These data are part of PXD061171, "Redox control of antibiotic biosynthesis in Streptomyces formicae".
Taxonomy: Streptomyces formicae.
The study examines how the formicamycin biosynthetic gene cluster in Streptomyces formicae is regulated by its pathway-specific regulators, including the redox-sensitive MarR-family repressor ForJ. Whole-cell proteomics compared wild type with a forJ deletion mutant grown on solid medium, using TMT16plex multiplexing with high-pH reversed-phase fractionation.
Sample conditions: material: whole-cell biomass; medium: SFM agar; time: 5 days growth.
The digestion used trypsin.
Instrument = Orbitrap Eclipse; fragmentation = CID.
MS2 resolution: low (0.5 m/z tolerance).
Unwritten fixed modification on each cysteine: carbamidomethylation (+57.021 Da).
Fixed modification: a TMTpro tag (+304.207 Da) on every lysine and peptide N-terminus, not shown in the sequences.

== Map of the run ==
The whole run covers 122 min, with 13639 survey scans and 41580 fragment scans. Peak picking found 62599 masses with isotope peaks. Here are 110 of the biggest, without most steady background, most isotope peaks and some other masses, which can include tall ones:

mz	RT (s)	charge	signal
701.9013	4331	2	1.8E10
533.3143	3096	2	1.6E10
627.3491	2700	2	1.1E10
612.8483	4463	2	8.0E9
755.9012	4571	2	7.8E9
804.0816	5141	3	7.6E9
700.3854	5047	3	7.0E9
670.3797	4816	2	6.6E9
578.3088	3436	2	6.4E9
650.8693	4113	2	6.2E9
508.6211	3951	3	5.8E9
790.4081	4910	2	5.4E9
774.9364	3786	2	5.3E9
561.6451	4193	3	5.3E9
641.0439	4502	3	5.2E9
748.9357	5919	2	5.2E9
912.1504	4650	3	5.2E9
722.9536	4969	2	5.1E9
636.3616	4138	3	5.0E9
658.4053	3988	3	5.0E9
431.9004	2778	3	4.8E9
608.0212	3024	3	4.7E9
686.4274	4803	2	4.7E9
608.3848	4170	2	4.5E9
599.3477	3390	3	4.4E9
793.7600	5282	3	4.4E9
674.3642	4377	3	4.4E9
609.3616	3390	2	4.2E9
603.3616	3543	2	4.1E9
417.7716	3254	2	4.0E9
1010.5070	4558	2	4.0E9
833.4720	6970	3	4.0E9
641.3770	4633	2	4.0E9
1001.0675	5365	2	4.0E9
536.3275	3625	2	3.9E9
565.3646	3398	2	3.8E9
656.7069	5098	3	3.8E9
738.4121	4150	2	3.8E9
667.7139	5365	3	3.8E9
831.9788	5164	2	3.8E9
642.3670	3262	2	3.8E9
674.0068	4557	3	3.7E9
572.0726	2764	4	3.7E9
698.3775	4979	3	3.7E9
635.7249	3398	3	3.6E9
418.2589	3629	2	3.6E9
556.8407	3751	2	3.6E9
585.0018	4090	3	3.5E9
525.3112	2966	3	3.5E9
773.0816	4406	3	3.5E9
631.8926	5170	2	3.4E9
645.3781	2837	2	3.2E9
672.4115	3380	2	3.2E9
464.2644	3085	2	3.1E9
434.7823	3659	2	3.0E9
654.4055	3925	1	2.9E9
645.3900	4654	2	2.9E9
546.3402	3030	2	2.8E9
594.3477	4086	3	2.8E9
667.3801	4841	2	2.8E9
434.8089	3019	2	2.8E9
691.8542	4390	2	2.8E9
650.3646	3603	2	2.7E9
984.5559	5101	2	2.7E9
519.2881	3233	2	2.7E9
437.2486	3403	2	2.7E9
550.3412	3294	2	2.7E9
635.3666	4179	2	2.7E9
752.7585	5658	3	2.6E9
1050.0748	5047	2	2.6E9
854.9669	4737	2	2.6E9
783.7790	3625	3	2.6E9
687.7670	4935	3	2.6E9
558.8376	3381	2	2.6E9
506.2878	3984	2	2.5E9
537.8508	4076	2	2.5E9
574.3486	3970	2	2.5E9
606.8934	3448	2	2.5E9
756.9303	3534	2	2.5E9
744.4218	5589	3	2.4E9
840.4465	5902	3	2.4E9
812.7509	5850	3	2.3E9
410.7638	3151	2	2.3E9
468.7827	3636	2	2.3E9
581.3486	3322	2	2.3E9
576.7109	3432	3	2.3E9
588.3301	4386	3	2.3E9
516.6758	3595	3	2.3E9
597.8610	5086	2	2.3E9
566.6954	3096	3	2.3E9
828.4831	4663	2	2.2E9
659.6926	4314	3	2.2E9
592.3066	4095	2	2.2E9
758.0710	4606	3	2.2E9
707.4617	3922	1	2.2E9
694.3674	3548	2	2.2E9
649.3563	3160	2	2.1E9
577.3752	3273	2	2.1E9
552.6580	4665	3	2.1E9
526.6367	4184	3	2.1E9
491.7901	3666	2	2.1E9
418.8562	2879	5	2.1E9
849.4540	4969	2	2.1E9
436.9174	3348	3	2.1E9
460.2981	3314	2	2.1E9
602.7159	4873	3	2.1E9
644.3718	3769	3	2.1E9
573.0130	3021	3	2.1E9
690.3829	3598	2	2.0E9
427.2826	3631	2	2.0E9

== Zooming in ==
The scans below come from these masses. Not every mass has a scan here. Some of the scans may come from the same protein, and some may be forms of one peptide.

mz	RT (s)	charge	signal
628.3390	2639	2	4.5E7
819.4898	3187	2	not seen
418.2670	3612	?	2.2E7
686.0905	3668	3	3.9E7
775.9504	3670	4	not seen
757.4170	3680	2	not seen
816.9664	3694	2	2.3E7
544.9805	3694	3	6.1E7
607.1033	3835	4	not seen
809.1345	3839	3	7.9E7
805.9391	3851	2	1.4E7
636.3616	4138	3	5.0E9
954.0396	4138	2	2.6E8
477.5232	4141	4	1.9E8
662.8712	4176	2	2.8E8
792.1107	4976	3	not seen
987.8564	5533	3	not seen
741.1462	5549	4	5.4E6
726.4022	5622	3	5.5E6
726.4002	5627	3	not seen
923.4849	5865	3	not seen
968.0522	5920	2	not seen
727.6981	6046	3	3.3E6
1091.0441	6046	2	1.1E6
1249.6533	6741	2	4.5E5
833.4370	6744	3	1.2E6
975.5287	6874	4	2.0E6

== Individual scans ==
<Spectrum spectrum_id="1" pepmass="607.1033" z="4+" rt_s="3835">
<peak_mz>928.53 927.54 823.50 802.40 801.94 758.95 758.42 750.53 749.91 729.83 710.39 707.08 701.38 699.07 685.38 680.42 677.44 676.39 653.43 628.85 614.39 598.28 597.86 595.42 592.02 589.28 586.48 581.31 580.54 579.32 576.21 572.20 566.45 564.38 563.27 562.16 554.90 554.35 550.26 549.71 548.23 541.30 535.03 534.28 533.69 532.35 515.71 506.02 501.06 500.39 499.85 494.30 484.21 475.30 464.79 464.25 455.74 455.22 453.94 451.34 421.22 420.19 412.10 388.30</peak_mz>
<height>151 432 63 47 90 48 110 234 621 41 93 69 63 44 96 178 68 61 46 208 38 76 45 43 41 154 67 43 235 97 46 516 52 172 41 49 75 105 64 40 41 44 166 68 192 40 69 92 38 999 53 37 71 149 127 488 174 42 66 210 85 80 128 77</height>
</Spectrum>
Peak identities: 451.34 -> y1; 464.25 -> y5^2+; 475.30 -> b7-H2O^2+; 533.69 -> b8^2+; 614.39 -> y2; 653.43 -> b3; 680.42 -> y6^2+; 701.38 -> y3; 710.39 -> b4; 749.91 -> b9^2+; 758.42 -> y8^2+; 801.94 -> y9^2+; 823.50 -> b5; 927.54 -> y5; 928.53 -> y5 isotope
Possible sequences:
1) NAYGISGVKPESYK [almost certain]
From: UPF0182 protein KY5_5326 (KY5_5326, A0A291QFT9)

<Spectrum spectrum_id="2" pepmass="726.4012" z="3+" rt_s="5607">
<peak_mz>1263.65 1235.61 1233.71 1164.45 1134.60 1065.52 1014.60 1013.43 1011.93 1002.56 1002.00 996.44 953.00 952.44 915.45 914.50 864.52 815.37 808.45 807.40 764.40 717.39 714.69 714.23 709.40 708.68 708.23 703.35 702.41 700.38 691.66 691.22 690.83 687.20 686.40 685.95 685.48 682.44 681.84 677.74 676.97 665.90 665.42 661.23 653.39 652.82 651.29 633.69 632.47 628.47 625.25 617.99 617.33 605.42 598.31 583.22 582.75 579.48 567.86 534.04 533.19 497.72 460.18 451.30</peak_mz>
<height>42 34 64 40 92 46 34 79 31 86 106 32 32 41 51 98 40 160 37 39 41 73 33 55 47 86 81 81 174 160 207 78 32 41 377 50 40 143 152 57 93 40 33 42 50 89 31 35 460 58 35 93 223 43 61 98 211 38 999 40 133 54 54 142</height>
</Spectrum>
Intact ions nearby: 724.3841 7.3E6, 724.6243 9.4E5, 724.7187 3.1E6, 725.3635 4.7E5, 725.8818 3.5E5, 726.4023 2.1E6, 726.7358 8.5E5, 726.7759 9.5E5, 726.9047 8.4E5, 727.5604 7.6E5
Peak identities: 582.75 -> b9^2+; 632.47 -> b10^2+; 661.23 -> b4; 681.84 -> b11^2+; 702.41 -> y6; 703.35 -> y6 isotope; 815.37 -> y7; 914.50 -> y8; 915.45 -> y8 isotope; 952.44 -> b16^2+; 1002.00 -> b17^2+; 1013.43 -> y9; 1014.60 -> y9 isotope; 1065.52 -> b8; 1164.45 -> b9; 1263.65 -> b10
Possible sequences:
1) N[Deamidated]GALFGEAVVVINQDAVR [more likely than not]
From: Low-specificity L-threonine aldolase (KY5_0903c, A0A291Q2E9), if the peptide is right

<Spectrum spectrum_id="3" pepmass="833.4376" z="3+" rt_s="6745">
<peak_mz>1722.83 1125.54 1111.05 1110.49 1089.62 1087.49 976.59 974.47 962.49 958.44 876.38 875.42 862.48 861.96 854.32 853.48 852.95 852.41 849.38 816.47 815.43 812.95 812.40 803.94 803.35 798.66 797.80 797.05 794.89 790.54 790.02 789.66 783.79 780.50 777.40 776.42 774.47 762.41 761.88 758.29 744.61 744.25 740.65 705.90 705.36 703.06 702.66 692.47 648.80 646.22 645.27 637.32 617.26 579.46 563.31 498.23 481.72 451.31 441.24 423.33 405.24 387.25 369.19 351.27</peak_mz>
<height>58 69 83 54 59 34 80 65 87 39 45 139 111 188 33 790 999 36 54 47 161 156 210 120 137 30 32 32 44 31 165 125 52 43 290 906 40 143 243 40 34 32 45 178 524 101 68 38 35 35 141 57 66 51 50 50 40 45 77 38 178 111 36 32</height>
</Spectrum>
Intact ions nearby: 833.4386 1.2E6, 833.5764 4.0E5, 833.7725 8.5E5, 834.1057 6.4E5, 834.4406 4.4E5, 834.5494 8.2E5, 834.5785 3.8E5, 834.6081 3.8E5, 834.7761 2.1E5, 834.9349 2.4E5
Peak identities: 405.24 -> a2; 451.31 -> y4; 617.26 -> b4-H2O; 648.80 -> b10^2+; 705.36 -> b11^2+; 758.29 -> y7-H2O; 761.88 -> b12^2+; 776.42 -> y7; 777.40 -> y7 isotope; 803.35 -> b13-H2O^2+; 812.40 -> b13^2+; 849.38 -> b6; 852.95 -> b14-H2O^2+; 861.96 -> b14^2+; 875.42 -> y8; 876.38 -> y8 isotope; 962.49 -> b7; 976.59 -> y9; 1089.62 -> y10; 1111.05 -> b19^2+; 1125.54 -> b8; 1722.83 -> b14
Possible sequences:
1) GADSDVLYGNLLTVPLDDGFL [highly likely]
From: UPF0182 protein KY5_5326 (KY5_5326, A0A291QFT9)

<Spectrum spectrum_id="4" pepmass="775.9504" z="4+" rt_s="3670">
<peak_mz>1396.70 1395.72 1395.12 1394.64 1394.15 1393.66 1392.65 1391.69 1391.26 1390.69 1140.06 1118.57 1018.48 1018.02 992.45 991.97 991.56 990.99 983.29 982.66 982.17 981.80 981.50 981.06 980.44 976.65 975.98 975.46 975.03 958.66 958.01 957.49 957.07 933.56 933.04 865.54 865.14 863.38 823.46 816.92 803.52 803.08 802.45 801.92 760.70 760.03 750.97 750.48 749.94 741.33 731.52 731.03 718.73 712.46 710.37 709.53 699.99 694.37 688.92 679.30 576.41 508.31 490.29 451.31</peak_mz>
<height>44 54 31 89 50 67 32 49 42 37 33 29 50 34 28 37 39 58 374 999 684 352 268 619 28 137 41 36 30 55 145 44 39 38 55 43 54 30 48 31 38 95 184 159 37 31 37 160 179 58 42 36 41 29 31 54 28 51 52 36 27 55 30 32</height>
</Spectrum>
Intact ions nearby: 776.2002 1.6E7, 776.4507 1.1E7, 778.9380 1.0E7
Against scan 1, the neutral mass is about 675.39 Da heavier. Shared peaks include scan 1's b5, b9^2+ and y1. Shifted by that mass, divided by the ion's charge: scan 1's y5^2+ to 801.92 (y9^2+ here).
Peak identities: 451.31 -> y1; 508.31 -> y2; 694.37 -> y4; 749.94 -> b9^2+; 801.92 -> y9^2+; 823.46 -> b5
Possible sequences:
1) NAYGISGVKPESYKGEGK [highly likely]
From: UPF0182 protein KY5_5326 (KY5_5326, A0A291QFT9)

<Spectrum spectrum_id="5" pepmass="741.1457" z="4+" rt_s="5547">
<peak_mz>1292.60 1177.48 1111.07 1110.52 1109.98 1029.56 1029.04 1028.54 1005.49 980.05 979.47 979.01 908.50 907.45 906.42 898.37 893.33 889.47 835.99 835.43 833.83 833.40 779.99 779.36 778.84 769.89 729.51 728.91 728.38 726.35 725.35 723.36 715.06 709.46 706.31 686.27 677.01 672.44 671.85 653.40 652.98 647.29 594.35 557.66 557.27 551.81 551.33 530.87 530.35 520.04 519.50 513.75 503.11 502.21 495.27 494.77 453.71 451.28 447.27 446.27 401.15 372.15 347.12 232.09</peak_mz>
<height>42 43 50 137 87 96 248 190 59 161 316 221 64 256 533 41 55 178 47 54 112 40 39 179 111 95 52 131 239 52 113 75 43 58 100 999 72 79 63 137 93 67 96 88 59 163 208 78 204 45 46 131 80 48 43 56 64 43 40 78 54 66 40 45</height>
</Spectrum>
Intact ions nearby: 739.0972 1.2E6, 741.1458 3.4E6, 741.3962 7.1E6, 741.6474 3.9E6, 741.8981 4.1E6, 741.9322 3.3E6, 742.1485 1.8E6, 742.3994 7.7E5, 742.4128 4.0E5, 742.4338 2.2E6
Peak identities: 232.09 -> y2; 347.12 -> y3; 446.27 -> y4; 453.71 -> y8^2+; 530.35 -> b7^2+; 671.85 -> b9^2+; 725.35 -> y7-H2O; 728.38 -> b10^2+; 779.36 -> b11^2+; 835.43 -> b12^2+; 889.47 -> b5; 893.33 -> b13^2+; 906.42 -> y8; 907.45 -> y8 isotope; 979.47 -> b15^2+; 1005.49 -> y9; 1029.04 -> b16^2+; 1110.52 -> b17^2+; 1177.48 -> y11; 1292.60 -> y12
Possible sequences:
1) ERVEAVAPWLTIDGDVYPTVVDGR [almost certain]
From: UPF0182 protein KY5_5326 (KY5_5326, A0A291QFT9)

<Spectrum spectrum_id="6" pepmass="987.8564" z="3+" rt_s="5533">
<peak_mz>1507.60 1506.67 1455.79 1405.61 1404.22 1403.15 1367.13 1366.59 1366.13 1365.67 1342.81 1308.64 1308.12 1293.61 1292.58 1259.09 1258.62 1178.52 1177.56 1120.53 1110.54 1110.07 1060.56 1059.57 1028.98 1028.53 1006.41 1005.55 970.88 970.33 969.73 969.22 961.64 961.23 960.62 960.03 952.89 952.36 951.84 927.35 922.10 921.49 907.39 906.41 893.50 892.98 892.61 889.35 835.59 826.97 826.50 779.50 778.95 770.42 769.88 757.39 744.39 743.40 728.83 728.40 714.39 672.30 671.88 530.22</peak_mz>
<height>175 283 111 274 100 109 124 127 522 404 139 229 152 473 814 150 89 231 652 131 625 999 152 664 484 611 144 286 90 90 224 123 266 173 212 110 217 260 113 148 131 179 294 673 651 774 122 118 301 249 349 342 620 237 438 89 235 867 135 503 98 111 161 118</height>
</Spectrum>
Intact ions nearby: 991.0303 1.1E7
Same neutral mass as scan 5, in a different charge state and at about the same time. Recurring here: scan 5's b11^2+, b12^2+, b13^2+, b17^2+, y8, y9, y11 and y12.
Peak identities: 530.22 -> b7^2+; 671.88 -> b9^2+; 728.40 -> b10^2+; 743.40 -> y7; 744.39 -> y7 isotope; 778.95 -> b11^2+; 826.50 -> b12-H2O^2+; 835.59 -> b12^2+; 889.35 -> b5 or y8-NH3; 892.98 -> b13^2+; 906.41 -> y8; 907.39 -> y8 isotope; 921.49 -> b14^2+; 951.84 -> y17^2+; 1005.55 -> y9; 1006.41 -> y9 isotope; 1028.53 -> b16^2+; 1059.57 -> b7; 1060.56 -> b7 isotope; 1110.07 -> b17^2+; 1120.53 -> y10; 1177.56 -> y11; 1178.52 -> y11 isotope; 1258.62 -> b20^2+; 1292.58 -> y12; 1293.61 -> y12 isotope; 1308.64 -> b21^2+; 1342.81 -> b9; 1366.13 -> b22^2+; 1405.61 -> y13; 1455.79 -> b10; 1506.67 -> y14; 1507.60 -> y14 isotope
Possible sequences:
1) ERVEAVAPWLTIDGDVYPTVVDGR [almost certain]
From: UPF0182 protein KY5_5326 (KY5_5326, A0A291QFT9)

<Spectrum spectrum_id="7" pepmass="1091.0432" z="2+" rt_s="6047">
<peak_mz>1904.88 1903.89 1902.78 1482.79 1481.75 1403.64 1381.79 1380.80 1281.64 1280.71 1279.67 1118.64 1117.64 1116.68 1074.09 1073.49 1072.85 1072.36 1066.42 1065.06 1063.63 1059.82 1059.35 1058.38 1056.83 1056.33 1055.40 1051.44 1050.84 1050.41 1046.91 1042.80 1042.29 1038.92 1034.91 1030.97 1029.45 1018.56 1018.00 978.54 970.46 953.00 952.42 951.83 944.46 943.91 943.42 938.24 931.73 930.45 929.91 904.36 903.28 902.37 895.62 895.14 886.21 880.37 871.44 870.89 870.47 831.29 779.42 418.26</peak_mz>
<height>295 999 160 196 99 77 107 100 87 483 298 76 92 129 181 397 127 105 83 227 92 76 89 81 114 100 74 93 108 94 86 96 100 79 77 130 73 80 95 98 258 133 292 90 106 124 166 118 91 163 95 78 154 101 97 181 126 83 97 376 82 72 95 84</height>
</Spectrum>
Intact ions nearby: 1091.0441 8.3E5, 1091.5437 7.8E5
Peak identities: 418.26 -> b1; 831.29 -> b4; 902.37 -> y8; 930.45 -> b5; 1116.68 -> b7; 1117.64 -> b7 isotope; 1279.67 -> b8; 1380.80 -> b9; 1381.79 -> b9 isotope; 1481.75 -> b10; 1902.78 -> b14
Possible sequences:
1) IQWVVDAYTTSNGYPY [highly likely]
From: UPF0182 protein KY5_5326 (KY5_5326, A0A291QFT9)

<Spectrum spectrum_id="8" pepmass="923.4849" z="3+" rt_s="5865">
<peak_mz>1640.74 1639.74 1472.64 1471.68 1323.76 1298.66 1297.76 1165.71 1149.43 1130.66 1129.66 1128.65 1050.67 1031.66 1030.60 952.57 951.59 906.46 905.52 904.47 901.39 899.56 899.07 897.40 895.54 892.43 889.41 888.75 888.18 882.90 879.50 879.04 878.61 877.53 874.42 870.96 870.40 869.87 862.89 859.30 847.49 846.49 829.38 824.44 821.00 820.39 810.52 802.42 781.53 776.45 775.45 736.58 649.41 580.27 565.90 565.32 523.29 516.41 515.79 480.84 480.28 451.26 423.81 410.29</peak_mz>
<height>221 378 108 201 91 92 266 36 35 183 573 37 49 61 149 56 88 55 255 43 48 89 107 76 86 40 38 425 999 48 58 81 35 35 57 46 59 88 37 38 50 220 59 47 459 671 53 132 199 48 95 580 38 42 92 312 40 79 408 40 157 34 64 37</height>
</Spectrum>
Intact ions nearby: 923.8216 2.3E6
Peak identities: 480.28 -> b6^2+; 515.79 -> b7^2+; 565.32 -> b8^2+; 736.58 -> y14^2+; 775.45 -> b4; 776.45 -> b4 isotope; 810.52 -> b14^2+; 820.39 -> y16^2+; 846.49 -> b5; 847.49 -> b5 isotope; 869.87 -> y17^2+; 905.52 -> y18^2+; 1030.60 -> b7; 1031.66 -> b7 isotope; 1129.66 -> b8; 1130.66 -> b8 isotope; 1149.43 -> y10; 1297.76 -> b10; 1298.66 -> b10 isotope; 1471.68 -> y14; 1472.64 -> y14 isotope; 1639.74 -> y16; 1640.74 -> y16 isotope
Possible sequences:
1) ELLDALAVPAPPGACEDDLSAALR [highly likely]
From: Putative regulatory protein (KY5_1674c, A0A291Q521)

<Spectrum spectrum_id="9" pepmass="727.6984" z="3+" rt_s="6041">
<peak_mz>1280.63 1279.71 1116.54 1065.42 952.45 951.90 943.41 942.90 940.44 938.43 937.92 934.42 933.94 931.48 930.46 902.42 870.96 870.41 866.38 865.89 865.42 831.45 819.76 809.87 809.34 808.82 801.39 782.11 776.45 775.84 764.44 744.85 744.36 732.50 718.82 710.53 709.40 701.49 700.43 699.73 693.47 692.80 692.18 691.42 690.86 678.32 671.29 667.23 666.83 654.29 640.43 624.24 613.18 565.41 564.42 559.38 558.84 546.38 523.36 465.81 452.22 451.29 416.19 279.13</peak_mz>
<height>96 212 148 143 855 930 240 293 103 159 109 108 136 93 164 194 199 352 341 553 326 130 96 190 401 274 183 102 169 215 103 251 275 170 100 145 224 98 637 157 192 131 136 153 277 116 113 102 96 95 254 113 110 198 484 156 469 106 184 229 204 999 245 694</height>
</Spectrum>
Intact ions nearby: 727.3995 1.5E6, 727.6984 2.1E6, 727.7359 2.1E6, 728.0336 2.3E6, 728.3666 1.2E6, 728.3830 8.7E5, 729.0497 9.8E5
Same neutral mass as scan 7, in a different charge state and at about the same time. Shared peaks include scan 7's b4, b5, b7, b8 and y8.
Peak identities: 279.13 -> y2; 546.38 -> b2; 558.84 -> b7^2+; 613.18 -> y5; 640.43 -> b8^2+; 690.86 -> b9^2+; 700.43 -> y6; 701.49 -> y6 isotope; 732.50 -> b3; 801.39 -> y7; 831.45 -> b4; 870.41 -> b13^2+; 902.42 -> y8; 930.46 -> b5; 931.48 -> b5 isotope; 951.90 -> b14^2+; 1065.42 -> y9; 1116.54 -> b7; 1279.71 -> b8; 1280.63 -> b8 isotope
Possible sequences:
1) IQWVVDAYTTSNGYPY [highly likely]
From: UPF0182 protein KY5_5326 (KY5_5326, A0A291QFT9)

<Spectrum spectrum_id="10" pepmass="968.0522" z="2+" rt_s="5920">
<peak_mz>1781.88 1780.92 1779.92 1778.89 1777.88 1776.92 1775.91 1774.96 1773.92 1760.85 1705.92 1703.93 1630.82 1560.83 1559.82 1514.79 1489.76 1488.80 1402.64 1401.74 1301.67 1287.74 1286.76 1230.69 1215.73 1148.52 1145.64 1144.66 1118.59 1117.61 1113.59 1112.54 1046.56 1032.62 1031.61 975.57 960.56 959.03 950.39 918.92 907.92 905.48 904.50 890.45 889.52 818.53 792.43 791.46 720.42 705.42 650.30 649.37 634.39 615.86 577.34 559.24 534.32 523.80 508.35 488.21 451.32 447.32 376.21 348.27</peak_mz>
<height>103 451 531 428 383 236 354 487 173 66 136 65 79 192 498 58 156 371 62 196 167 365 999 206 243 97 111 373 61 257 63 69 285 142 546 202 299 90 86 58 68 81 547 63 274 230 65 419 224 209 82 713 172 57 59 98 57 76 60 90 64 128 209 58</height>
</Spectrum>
Peak identities: 348.27 -> a1; 376.21 -> b1; 447.32 -> b2; 534.32 -> b3; 559.24 -> y5-H2O; 577.34 -> y5; 634.39 -> y6; 649.37 -> b4; 650.30 -> b4 isotope; 705.42 -> y7; 720.42 -> b5; 791.46 -> b6; 792.43 -> b6 isotope; 818.53 -> y8; 889.52 -> y9; 890.45 -> y9 isotope; 904.50 -> b7; 905.48 -> b7 isotope; 959.03 -> prec-H2O^2+; 960.56 -> y10; 975.57 -> b8; 1031.61 -> y11; 1032.62 -> y11 isotope; 1046.56 -> b9; 1117.61 -> b10; 1118.59 -> b10 isotope; 1144.66 -> y12; 1145.64 -> y12 isotope; 1215.73 -> y13; 1230.69 -> b11; 1286.76 -> y14; 1287.74 -> y14 isotope; 1301.67 -> b12; 1401.74 -> y15; 1402.64 -> y15 isotope; 1488.80 -> y16; 1489.76 -> y16 isotope; 1514.79 -> b15; 1559.82 -> y17; 1560.83 -> y17 isotope; 1760.85 -> b17
Possible sequences:
1) AASDAALAAALAGGVVFR [almost certain]
From: NH(3)-dependent NAD(+) synthetase (nadE, A0A291QJS4)

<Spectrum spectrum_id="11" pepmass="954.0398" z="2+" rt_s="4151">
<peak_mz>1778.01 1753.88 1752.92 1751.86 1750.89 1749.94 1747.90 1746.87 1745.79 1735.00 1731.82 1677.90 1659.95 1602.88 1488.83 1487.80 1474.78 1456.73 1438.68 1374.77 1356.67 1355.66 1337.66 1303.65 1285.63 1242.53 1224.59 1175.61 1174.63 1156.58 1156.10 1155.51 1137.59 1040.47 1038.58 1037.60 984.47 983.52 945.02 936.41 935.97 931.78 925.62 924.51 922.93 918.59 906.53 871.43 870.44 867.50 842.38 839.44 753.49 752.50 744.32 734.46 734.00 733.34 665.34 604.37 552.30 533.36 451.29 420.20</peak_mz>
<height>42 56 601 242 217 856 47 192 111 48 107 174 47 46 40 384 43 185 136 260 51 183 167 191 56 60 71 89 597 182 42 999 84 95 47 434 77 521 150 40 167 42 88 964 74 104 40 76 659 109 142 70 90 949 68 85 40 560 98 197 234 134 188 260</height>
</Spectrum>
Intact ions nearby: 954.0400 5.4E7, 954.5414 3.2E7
Peak identities: 420.20 -> b1; 451.29 -> y1; 533.36 -> b2; 552.30 -> y2; 604.37 -> b3; 665.34 -> y3; 733.34 -> b4; 744.32 -> y11^2+; 752.50 -> y4; 753.49 -> y4 isotope; 842.38 -> a5; 867.50 -> y5; 870.44 -> b5; 871.43 -> b5 isotope; 906.53 -> y6-H2O; 924.51 -> y6; 925.62 -> y6 isotope; 945.02 -> prec-H2O^2+; 983.52 -> b6; 984.47 -> b6 isotope; 1037.60 -> y7; 1038.58 -> y7 isotope; 1040.47 -> b7; 1137.59 -> b8-H2O; 1155.51 -> b8; 1174.63 -> y8; 1175.61 -> y8 isotope; 1224.59 -> b9-H2O; 1242.53 -> b9; 1285.63 -> y9-H2O; 1303.65 -> y9; 1337.66 -> b10-H2O; 1355.66 -> b10; 1374.77 -> y10; 1438.68 -> b11-H2O; 1456.73 -> b11; 1487.80 -> y11; 1488.83 -> y11 isotope
Possible sequences:
1) DLAEHIGDSLTK [almost certain]
From: Single-stranded DNA-binding protein (KY5_2580, A0A291Q7S6)

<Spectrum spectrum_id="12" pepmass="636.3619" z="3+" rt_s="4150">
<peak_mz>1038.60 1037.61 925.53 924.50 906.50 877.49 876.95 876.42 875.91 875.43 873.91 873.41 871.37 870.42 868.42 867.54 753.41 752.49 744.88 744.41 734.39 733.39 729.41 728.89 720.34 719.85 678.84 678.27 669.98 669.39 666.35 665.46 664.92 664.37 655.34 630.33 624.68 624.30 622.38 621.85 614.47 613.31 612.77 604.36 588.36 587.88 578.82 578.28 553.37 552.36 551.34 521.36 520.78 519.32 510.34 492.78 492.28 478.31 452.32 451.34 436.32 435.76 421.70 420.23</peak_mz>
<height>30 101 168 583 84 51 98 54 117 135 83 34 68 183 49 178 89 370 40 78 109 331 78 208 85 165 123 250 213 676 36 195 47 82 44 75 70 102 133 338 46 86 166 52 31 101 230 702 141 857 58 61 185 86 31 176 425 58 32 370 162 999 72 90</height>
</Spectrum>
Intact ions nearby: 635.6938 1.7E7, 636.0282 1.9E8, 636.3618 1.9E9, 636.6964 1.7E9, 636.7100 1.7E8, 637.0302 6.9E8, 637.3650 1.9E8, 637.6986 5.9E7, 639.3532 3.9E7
Same neutral mass as scan 11, in a different charge state and at about the same time. Recurring here: that scan's y1, y2, y3, y4, y5, y6, y7 and y11^2+.
Peak identities: 420.23 -> b1; 435.76 -> b5^2+; 451.34 -> y1; 452.32 -> y1 isotope; 492.28 -> b6^2+; 510.34 -> y7-H2O^2+; 519.32 -> y7^2+; 520.78 -> b7^2+; 552.36 -> y2; 553.37 -> y2 isotope; 578.28 -> b8^2+; 587.88 -> y8^2+; 604.36 -> b3; 612.77 -> b9-H2O^2+; 621.85 -> b9^2+; 665.46 -> y3; 666.35 -> y3 isotope; 669.39 -> b10-H2O^2+; 678.27 -> b10^2+; 719.85 -> b11-H2O^2+; 728.89 -> b11^2+; 733.39 -> b4; 734.39 -> b4 isotope; 744.41 -> y11^2+; 752.49 -> y4; 753.41 -> y4 isotope; 867.54 -> y5; 868.42 -> y5 isotope; 870.42 -> b5; 871.37 -> b5 isotope; 906.50 -> y6-H2O; 924.50 -> y6; 925.53 -> y6 isotope; 1037.61 -> y7; 1038.60 -> y7 isotope
Possible sequences:
1) DLAEHIGDSLTK [almost certain]
From: Single-stranded DNA-binding protein (KY5_2580, A0A291Q7S6)

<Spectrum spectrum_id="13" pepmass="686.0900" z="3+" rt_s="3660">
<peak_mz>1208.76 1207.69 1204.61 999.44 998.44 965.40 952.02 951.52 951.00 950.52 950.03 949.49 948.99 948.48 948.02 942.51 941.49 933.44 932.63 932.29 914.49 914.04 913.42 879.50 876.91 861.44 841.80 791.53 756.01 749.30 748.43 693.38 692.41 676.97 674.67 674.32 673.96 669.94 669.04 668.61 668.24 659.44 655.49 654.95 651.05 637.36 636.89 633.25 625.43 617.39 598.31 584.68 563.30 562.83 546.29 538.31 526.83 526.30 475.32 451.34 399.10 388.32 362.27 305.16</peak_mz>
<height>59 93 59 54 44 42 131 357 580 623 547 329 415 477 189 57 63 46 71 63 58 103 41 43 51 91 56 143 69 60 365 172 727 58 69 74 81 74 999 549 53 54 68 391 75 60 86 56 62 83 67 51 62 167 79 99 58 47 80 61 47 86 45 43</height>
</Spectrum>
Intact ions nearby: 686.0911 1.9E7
Peak identities: 362.27 -> b1; 451.34 -> y1; 475.32 -> b2; 538.31 -> y2; 546.29 -> b3; 562.83 -> y5^2+; 598.31 -> y6^2+; 633.25 -> b4; 654.95 -> y7^2+; 673.96 -> b8-H2O^2+; 692.41 -> y4; 693.38 -> y4 isotope; 748.43 -> b5; 749.30 -> b5 isotope; 756.01 -> y9^2+; 791.53 -> y10^2+; 861.44 -> b6; 914.49 -> b7-H2O; 932.63 -> b7; 933.44 -> b7 isotope
Possible sequences:
1) GIASDIAKPGSK [almost certain]
From: Putative esterase/lipase (KY5_2106, A0A291Q6Q8)

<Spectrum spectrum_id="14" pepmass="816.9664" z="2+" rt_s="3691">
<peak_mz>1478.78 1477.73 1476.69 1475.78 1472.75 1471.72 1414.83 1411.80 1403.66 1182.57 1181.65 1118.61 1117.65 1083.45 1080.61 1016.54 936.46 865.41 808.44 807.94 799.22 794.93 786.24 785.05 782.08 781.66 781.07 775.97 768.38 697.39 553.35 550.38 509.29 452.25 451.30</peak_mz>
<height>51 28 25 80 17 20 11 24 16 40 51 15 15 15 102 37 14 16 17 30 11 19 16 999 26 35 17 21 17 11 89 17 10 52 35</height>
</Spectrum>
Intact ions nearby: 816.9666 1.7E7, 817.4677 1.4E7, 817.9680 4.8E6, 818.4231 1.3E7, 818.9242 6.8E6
Peak identities: 451.30 -> y1; 452.25 -> b1; 550.38 -> y2; 553.35 -> b2; 697.39 -> y3; 807.94 -> prec-H2O^2+; 936.46 -> b7; 1080.61 -> y8; 1181.65 -> y9; 1182.57 -> b9
Possible sequences:
1) FTPSGAAM[Oxidation]VK [almost certain]
From: Single-stranded DNA-binding protein (KY5_2580, A0A291Q7S6)

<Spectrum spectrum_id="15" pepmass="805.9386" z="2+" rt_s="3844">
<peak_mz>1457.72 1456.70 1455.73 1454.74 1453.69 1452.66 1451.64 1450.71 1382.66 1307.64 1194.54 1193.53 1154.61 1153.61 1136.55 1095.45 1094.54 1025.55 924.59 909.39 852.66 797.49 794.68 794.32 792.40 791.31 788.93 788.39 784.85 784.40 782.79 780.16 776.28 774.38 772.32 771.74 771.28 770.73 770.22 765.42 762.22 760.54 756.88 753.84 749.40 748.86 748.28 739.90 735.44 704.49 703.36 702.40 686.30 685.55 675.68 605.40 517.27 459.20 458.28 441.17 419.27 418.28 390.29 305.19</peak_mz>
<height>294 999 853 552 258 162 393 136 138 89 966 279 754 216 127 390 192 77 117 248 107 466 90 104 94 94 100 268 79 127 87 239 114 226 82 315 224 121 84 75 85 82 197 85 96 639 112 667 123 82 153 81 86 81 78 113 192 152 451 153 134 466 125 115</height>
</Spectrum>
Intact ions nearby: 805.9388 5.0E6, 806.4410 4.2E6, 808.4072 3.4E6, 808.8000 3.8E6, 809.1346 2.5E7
Peak identities: 390.29 -> a1; 418.28 -> b1; 419.27 -> b1 isotope; 441.17 -> y4-NH3; 458.28 -> y4; 459.20 -> y4 isotope; 517.27 -> b2; 703.36 -> b4; 704.49 -> b4 isotope; 739.90 -> b11^2+; 760.54 -> b5; 1094.54 -> y10; 1153.61 -> b8; 1193.53 -> y11
Possible sequences:
1) IVSVGYTEPARD [almost certain]
From: Histidine phosphatase family protein (KY5_4587, A0A291QDS7)

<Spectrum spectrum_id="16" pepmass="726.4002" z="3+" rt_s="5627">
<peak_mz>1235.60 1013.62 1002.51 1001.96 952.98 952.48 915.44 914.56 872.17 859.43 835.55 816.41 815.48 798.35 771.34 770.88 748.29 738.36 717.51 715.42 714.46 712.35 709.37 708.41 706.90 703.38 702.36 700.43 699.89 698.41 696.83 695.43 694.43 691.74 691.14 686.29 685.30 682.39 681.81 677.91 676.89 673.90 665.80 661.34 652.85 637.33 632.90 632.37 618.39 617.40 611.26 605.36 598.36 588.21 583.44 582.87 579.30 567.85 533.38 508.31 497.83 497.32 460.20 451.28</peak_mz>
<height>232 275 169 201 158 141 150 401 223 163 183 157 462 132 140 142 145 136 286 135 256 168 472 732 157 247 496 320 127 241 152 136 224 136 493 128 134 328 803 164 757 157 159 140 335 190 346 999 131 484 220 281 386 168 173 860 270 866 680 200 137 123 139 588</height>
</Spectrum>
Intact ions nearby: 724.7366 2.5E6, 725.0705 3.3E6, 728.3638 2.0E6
Peak identities: 460.20 -> y4; 582.87 -> b9^2+; 588.21 -> y5; 632.37 -> b10^2+; 661.34 -> b4; 681.81 -> b11^2+; 685.30 -> y13^2+ or y6-NH3; 702.36 -> y6; 703.38 -> y6 isotope; 815.48 -> y7; 816.41 -> y7 isotope; 859.43 -> b14^2+; 914.56 -> y8; 915.44 -> y8 isotope; 952.48 -> b16^2+; 1013.62 -> y9
Possible sequences:
1) N[Deamidated]GALFGEAVVVINQDAVR [highly likely]
From: Low-specificity L-threonine aldolase (KY5_0903c, A0A291Q2E9)

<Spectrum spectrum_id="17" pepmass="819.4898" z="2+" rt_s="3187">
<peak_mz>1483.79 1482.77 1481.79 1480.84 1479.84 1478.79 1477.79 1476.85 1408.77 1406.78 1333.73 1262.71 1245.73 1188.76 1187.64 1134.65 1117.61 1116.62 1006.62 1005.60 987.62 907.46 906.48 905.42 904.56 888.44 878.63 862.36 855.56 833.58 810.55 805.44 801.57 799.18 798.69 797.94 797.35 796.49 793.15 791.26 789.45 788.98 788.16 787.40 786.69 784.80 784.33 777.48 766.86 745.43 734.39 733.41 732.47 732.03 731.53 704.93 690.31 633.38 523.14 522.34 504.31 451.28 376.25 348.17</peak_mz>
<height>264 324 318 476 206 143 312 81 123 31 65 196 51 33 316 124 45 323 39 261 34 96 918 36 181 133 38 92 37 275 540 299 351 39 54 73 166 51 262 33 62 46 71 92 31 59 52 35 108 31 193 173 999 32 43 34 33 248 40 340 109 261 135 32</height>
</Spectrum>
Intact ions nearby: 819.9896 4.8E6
Peak identities: 348.17 -> a1; 376.25 -> b1; 451.28 -> y1; 504.31 -> b2; 522.34 -> y2; 523.14 -> y2 isotope; 633.38 -> b3; 732.47 -> y4; 733.41 -> y4 isotope; 734.39 -> b4; 777.48 -> a5; 787.40 -> b5-H2O; 805.44 -> b5; 810.55 -> prec-H2O^2+; 833.58 -> y5; 888.44 -> b6-H2O; 904.56 -> y6; 905.42 -> y6 isotope; 906.48 -> b6; 907.46 -> b6 isotope; 987.62 -> y7-H2O; 1005.60 -> y7; 1006.62 -> y7 isotope; 1116.62 -> b8; 1134.65 -> y8; 1187.64 -> b9; 1188.76 -> b9 isotope; 1245.73 -> y9-NH3; 1262.71 -> y9
Possible sequences:
1) AQETATPIAK [almost certain]
From: Histidine phosphatase family protein (KY5_4587, A0A291QDS7)

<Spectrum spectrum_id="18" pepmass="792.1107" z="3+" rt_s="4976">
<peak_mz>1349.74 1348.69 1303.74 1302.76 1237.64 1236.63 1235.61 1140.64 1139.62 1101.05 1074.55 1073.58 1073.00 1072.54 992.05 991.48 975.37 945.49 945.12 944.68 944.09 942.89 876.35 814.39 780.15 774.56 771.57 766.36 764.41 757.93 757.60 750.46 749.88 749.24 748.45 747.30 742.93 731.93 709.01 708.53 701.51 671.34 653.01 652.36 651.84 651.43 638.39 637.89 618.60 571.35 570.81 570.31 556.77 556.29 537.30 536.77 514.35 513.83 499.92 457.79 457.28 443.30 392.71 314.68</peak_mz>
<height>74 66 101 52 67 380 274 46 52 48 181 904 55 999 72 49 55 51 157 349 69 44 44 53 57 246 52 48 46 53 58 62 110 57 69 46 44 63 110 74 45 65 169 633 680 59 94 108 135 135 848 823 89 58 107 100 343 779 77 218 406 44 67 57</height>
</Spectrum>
Peak identities: 314.68 -> b3^2+; 392.71 -> b5^2+; 457.28 -> b6^2+; 513.83 -> b7^2+; 537.30 -> y10^2+; 570.81 -> b8^2+; 618.60 -> y11^2+; 651.84 -> b9^2+; 748.45 -> y7; 749.88 -> b11^2+; 766.36 -> b5-H2O; 876.35 -> y8; 991.48 -> b16^2+; 1072.54 -> y10; 1139.62 -> b8; 1140.64 -> b8 isotope; 1235.61 -> y11; 1302.76 -> b9; 1348.69 -> y12
Possible sequences:
1) SVHGVEILYPVQANAVFAR [almost certain]
From: Low-specificity L-threonine aldolase (KY5_0903c, A0A291Q2E9)

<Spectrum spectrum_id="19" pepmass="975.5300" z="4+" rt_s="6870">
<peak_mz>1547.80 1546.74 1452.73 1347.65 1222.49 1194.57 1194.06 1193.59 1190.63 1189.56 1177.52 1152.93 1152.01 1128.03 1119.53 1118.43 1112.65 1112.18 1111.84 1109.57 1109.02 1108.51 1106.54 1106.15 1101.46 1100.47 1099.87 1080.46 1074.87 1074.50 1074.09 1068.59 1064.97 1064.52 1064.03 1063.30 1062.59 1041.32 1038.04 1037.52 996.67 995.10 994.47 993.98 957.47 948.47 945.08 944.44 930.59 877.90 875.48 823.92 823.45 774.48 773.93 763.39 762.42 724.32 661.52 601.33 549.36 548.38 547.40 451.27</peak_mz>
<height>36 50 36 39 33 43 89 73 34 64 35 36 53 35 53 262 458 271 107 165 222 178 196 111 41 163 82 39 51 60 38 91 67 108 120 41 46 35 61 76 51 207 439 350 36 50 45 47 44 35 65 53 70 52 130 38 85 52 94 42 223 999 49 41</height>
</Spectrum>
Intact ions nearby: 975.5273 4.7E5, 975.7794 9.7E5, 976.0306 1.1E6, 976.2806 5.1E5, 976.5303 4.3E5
Peak identities: 451.27 -> y1; 548.38 -> y2; 549.36 -> y2 isotope; 661.52 -> y3; 762.42 -> y4; 763.39 -> y4 isotope; 773.93 -> b12^2+; 875.48 -> b6; 994.47 -> b16^2+; 996.67 -> y6; 1037.52 -> b17^2+; 1064.03 -> y18^2+ or b18-H2O^2+; 1099.87 -> b19-H2O^2+; 1109.02 -> b19^2+; 1193.59 -> b21-H2O^2+; 1546.74 -> b12; 1547.80 -> b12 isotope
Possible sequences:
1) AIADAEVNIDMVVQNVSAASTGLTDISFTLPK [highly likely]
From: Aspartokinase (KY5_4287, A0A291QCX7)

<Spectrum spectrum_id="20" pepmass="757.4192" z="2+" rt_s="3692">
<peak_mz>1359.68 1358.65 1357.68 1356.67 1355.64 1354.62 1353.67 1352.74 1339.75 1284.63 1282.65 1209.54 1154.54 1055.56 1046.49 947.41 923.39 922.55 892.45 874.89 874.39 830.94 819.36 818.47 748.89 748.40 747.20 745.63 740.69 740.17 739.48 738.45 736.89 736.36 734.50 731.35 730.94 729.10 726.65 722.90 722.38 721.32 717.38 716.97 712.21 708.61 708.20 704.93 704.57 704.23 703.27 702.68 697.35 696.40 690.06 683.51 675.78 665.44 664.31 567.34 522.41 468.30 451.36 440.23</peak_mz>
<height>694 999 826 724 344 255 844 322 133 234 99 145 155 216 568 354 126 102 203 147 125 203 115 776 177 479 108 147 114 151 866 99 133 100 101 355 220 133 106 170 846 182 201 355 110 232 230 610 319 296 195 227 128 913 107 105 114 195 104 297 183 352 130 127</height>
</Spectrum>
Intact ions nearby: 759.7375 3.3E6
Peak identities: 440.23 -> a1; 468.30 -> b1; 567.34 -> b2; 696.40 -> b3; 697.35 -> b3 isotope; 721.32 -> y6; 748.40 -> prec-H2O^2+; 818.47 -> y7; 819.36 -> y7 isotope; 892.45 -> b5; 947.41 -> y8; 1046.49 -> y9; 1055.56 -> b6; 1154.54 -> b7; 1282.65 -> b8; 1339.75 -> b9
Possible sequences:
1) YVEPVYVQGR [almost certain]
From: UPF0182 protein KY5_5326 (KY5_5326, A0A291QFT9)

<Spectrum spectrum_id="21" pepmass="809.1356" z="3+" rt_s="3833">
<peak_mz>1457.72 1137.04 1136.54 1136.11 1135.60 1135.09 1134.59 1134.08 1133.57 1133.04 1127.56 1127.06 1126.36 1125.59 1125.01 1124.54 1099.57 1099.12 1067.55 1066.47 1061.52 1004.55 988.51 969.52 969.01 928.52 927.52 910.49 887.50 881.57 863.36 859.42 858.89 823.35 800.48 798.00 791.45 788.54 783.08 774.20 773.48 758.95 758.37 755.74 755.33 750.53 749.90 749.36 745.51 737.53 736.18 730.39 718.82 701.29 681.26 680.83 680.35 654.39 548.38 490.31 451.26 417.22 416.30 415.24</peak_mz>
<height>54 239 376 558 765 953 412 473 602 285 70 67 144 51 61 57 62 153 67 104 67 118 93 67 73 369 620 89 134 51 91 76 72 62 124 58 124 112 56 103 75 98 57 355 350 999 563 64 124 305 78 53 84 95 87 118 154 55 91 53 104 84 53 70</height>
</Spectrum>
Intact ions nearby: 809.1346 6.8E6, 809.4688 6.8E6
Same neutral mass as scan 1, in a different charge state and at about the same time. Shared peaks include scan 1's b5, b9^2+, y1, y3, y5 and y6^2+.
Peak identities: 451.26 -> y1; 490.31 -> b2; 680.35 -> y6^2+; 701.29 -> y3; 749.90 -> b9^2+; 758.95 -> y8^2+; 823.35 -> b5; 858.89 -> y10^2+; 863.36 -> b11^2+; 887.50 -> y11^2+; 910.49 -> b6; 927.52 -> y5; 928.52 -> y5 isotope; 988.51 -> b13^2+; 1004.55 -> y13^2+; 1066.47 -> b8; 1067.55 -> b8 isotope
Possible sequences:
1) NAYGISGVKPESYK [almost certain]
From: UPF0182 protein KY5_5326 (KY5_5326, A0A291QFT9)

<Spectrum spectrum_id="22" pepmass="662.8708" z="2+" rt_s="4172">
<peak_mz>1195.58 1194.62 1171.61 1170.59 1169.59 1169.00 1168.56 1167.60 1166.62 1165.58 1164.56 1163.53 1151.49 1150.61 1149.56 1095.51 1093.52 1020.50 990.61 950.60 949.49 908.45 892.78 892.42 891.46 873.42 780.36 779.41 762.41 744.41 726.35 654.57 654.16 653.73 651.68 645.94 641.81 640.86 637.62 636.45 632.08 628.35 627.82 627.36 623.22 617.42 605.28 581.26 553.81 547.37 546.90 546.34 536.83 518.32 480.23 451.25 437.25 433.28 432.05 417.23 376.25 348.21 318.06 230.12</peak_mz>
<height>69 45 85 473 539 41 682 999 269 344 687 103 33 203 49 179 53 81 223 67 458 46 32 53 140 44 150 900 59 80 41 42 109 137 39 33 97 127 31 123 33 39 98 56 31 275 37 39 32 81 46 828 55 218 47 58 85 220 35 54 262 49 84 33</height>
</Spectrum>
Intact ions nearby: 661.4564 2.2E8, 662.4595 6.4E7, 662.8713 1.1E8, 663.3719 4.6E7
Peak identities: 318.06 -> y2-NH3; 348.21 -> a1; 376.25 -> b1; 417.23 -> y3-NH3; 433.28 -> b2; 518.32 -> a3; 546.34 -> b3; 581.26 -> y4; 653.73 -> prec-H2O^2+; 726.35 -> b5-H2O; 744.41 -> b5; 762.41 -> y6-NH3; 779.41 -> y6; 780.36 -> y6 isotope; 873.42 -> b6-H2O; 891.46 -> b6; 949.49 -> y8; 950.60 -> y8 isotope; 990.61 -> b7; 1150.61 -> b8; 1151.49 -> b8 isotope
Possible sequences:
1) AGIPTFVCR [almost certain]
From: Phosphoribosylglycinamide formyltransferase (purN, A0A291QE76)

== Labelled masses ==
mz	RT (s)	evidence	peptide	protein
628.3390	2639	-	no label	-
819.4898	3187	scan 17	AQETATPIAK	Histidine phosphatase family protein (A0A291QDS7)
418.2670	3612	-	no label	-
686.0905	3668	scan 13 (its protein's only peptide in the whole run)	GIASDIAKPGSK	Putative esterase/lipase (A0A291Q6Q8) (rests on one peptide)
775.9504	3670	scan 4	NAYGISGVKPESYKGEGK	UPF0182 protein KY5_5326 (A0A291QFT9)
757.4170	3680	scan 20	YVEPVYVQGR	UPF0182 protein KY5_5326 (A0A291QFT9)
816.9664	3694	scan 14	FTPSGAAM[Oxidation]VK	Single-stranded DNA-binding protein (A0A291Q7S6)
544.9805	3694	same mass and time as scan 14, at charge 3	FTPSGAAM[Oxidation]VK	Single-stranded DNA-binding protein (A0A291Q7S6)
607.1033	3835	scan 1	NAYGISGVKPESYK	UPF0182 protein KY5_5326 (A0A291QFT9)
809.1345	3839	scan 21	NAYGISGVKPESYK	UPF0182 protein KY5_5326 (A0A291QFT9)
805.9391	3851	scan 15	IVSVGYTEPARD	Histidine phosphatase family protein (A0A291QDS7)
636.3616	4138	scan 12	DLAEHIGDSLTK	Single-stranded DNA-binding protein (A0A291Q7S6)
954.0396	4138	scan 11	DLAEHIGDSLTK	Single-stranded DNA-binding protein (A0A291Q7S6)
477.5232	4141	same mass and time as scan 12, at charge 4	DLAEHIGDSLTK	Single-stranded DNA-binding protein (A0A291Q7S6)
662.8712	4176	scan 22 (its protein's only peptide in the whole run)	AGIPTFVCR	purN (rests on one peptide)
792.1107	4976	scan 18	SVHGVEILYPVQANAVFAR	Low-specificity L-threonine aldolase (A0A291Q2E9)
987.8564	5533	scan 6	ERVEAVAPWLTIDGDVYPTVVDGR	UPF0182 protein KY5_5326 (A0A291QFT9)
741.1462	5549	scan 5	ERVEAVAPWLTIDGDVYPTVVDGR	UPF0182 protein KY5_5326 (A0A291QFT9)
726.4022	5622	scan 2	N[Deamidated]GALFGEAVVVINQDAVR (uncertain)	Low-specificity L-threonine aldolase (A0A291Q2E9), if the peptide is right
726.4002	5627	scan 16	N[Deamidated]GALFGEAVVVINQDAVR	Low-specificity L-threonine aldolase (A0A291Q2E9)
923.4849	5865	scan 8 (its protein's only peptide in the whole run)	ELLDALAVPAPPGACEDDLSAALR	Putative regulatory protein (A0A291Q521) (rests on one peptide)
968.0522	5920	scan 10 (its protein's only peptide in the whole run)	AASDAALAAALAGGVVFR	nadE (rests on one peptide)
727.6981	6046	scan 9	IQWVVDAYTTSNGYPY	UPF0182 protein KY5_5326 (A0A291QFT9)
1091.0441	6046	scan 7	IQWVVDAYTTSNGYPY	UPF0182 protein KY5_5326 (A0A291QFT9)
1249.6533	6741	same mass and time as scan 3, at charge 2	GADSDVLYGNLLTVPLDDGFL	UPF0182 protein KY5_5326 (A0A291QFT9)
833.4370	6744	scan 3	GADSDVLYGNLLTVPLDDGFL	UPF0182 protein KY5_5326 (A0A291QFT9)
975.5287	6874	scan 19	AIADAEVNIDMVVQNVSAASTGLTDISFTLPK	Aspartokinase (A0A291QCX7)

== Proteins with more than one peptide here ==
- Scans 1, 3, 4, 5, 6, 7, 9, 20 and 21: 6 peptides of UPF0182 protein KY5_5326 (KY5_5326, A0A291QFT9). These scans cover residues 347-364, 565-604 and 818-848 of its 984 residues.
- Scans 11, 12 and 14: 2 peptides of Single-stranded DNA-binding protein (KY5_2580, A0A291Q7S6). These scans cover residues 22-31 and 63-74 of its 168 residues.
- Scans 15 and 17: 2 peptides of Histidine phosphatase family protein (KY5_4587, A0A291QDS7). These scans cover residues 68-77 and 197-208 of its 230 residues.
- Scans 16 and 18: 2 peptides of Low-specificity L-threonine aldolase (KY5_0903c, A0A291Q2E9). These scans cover residues 226-243 and 295-313 of its 364 residues. Scan 2 may belong here too.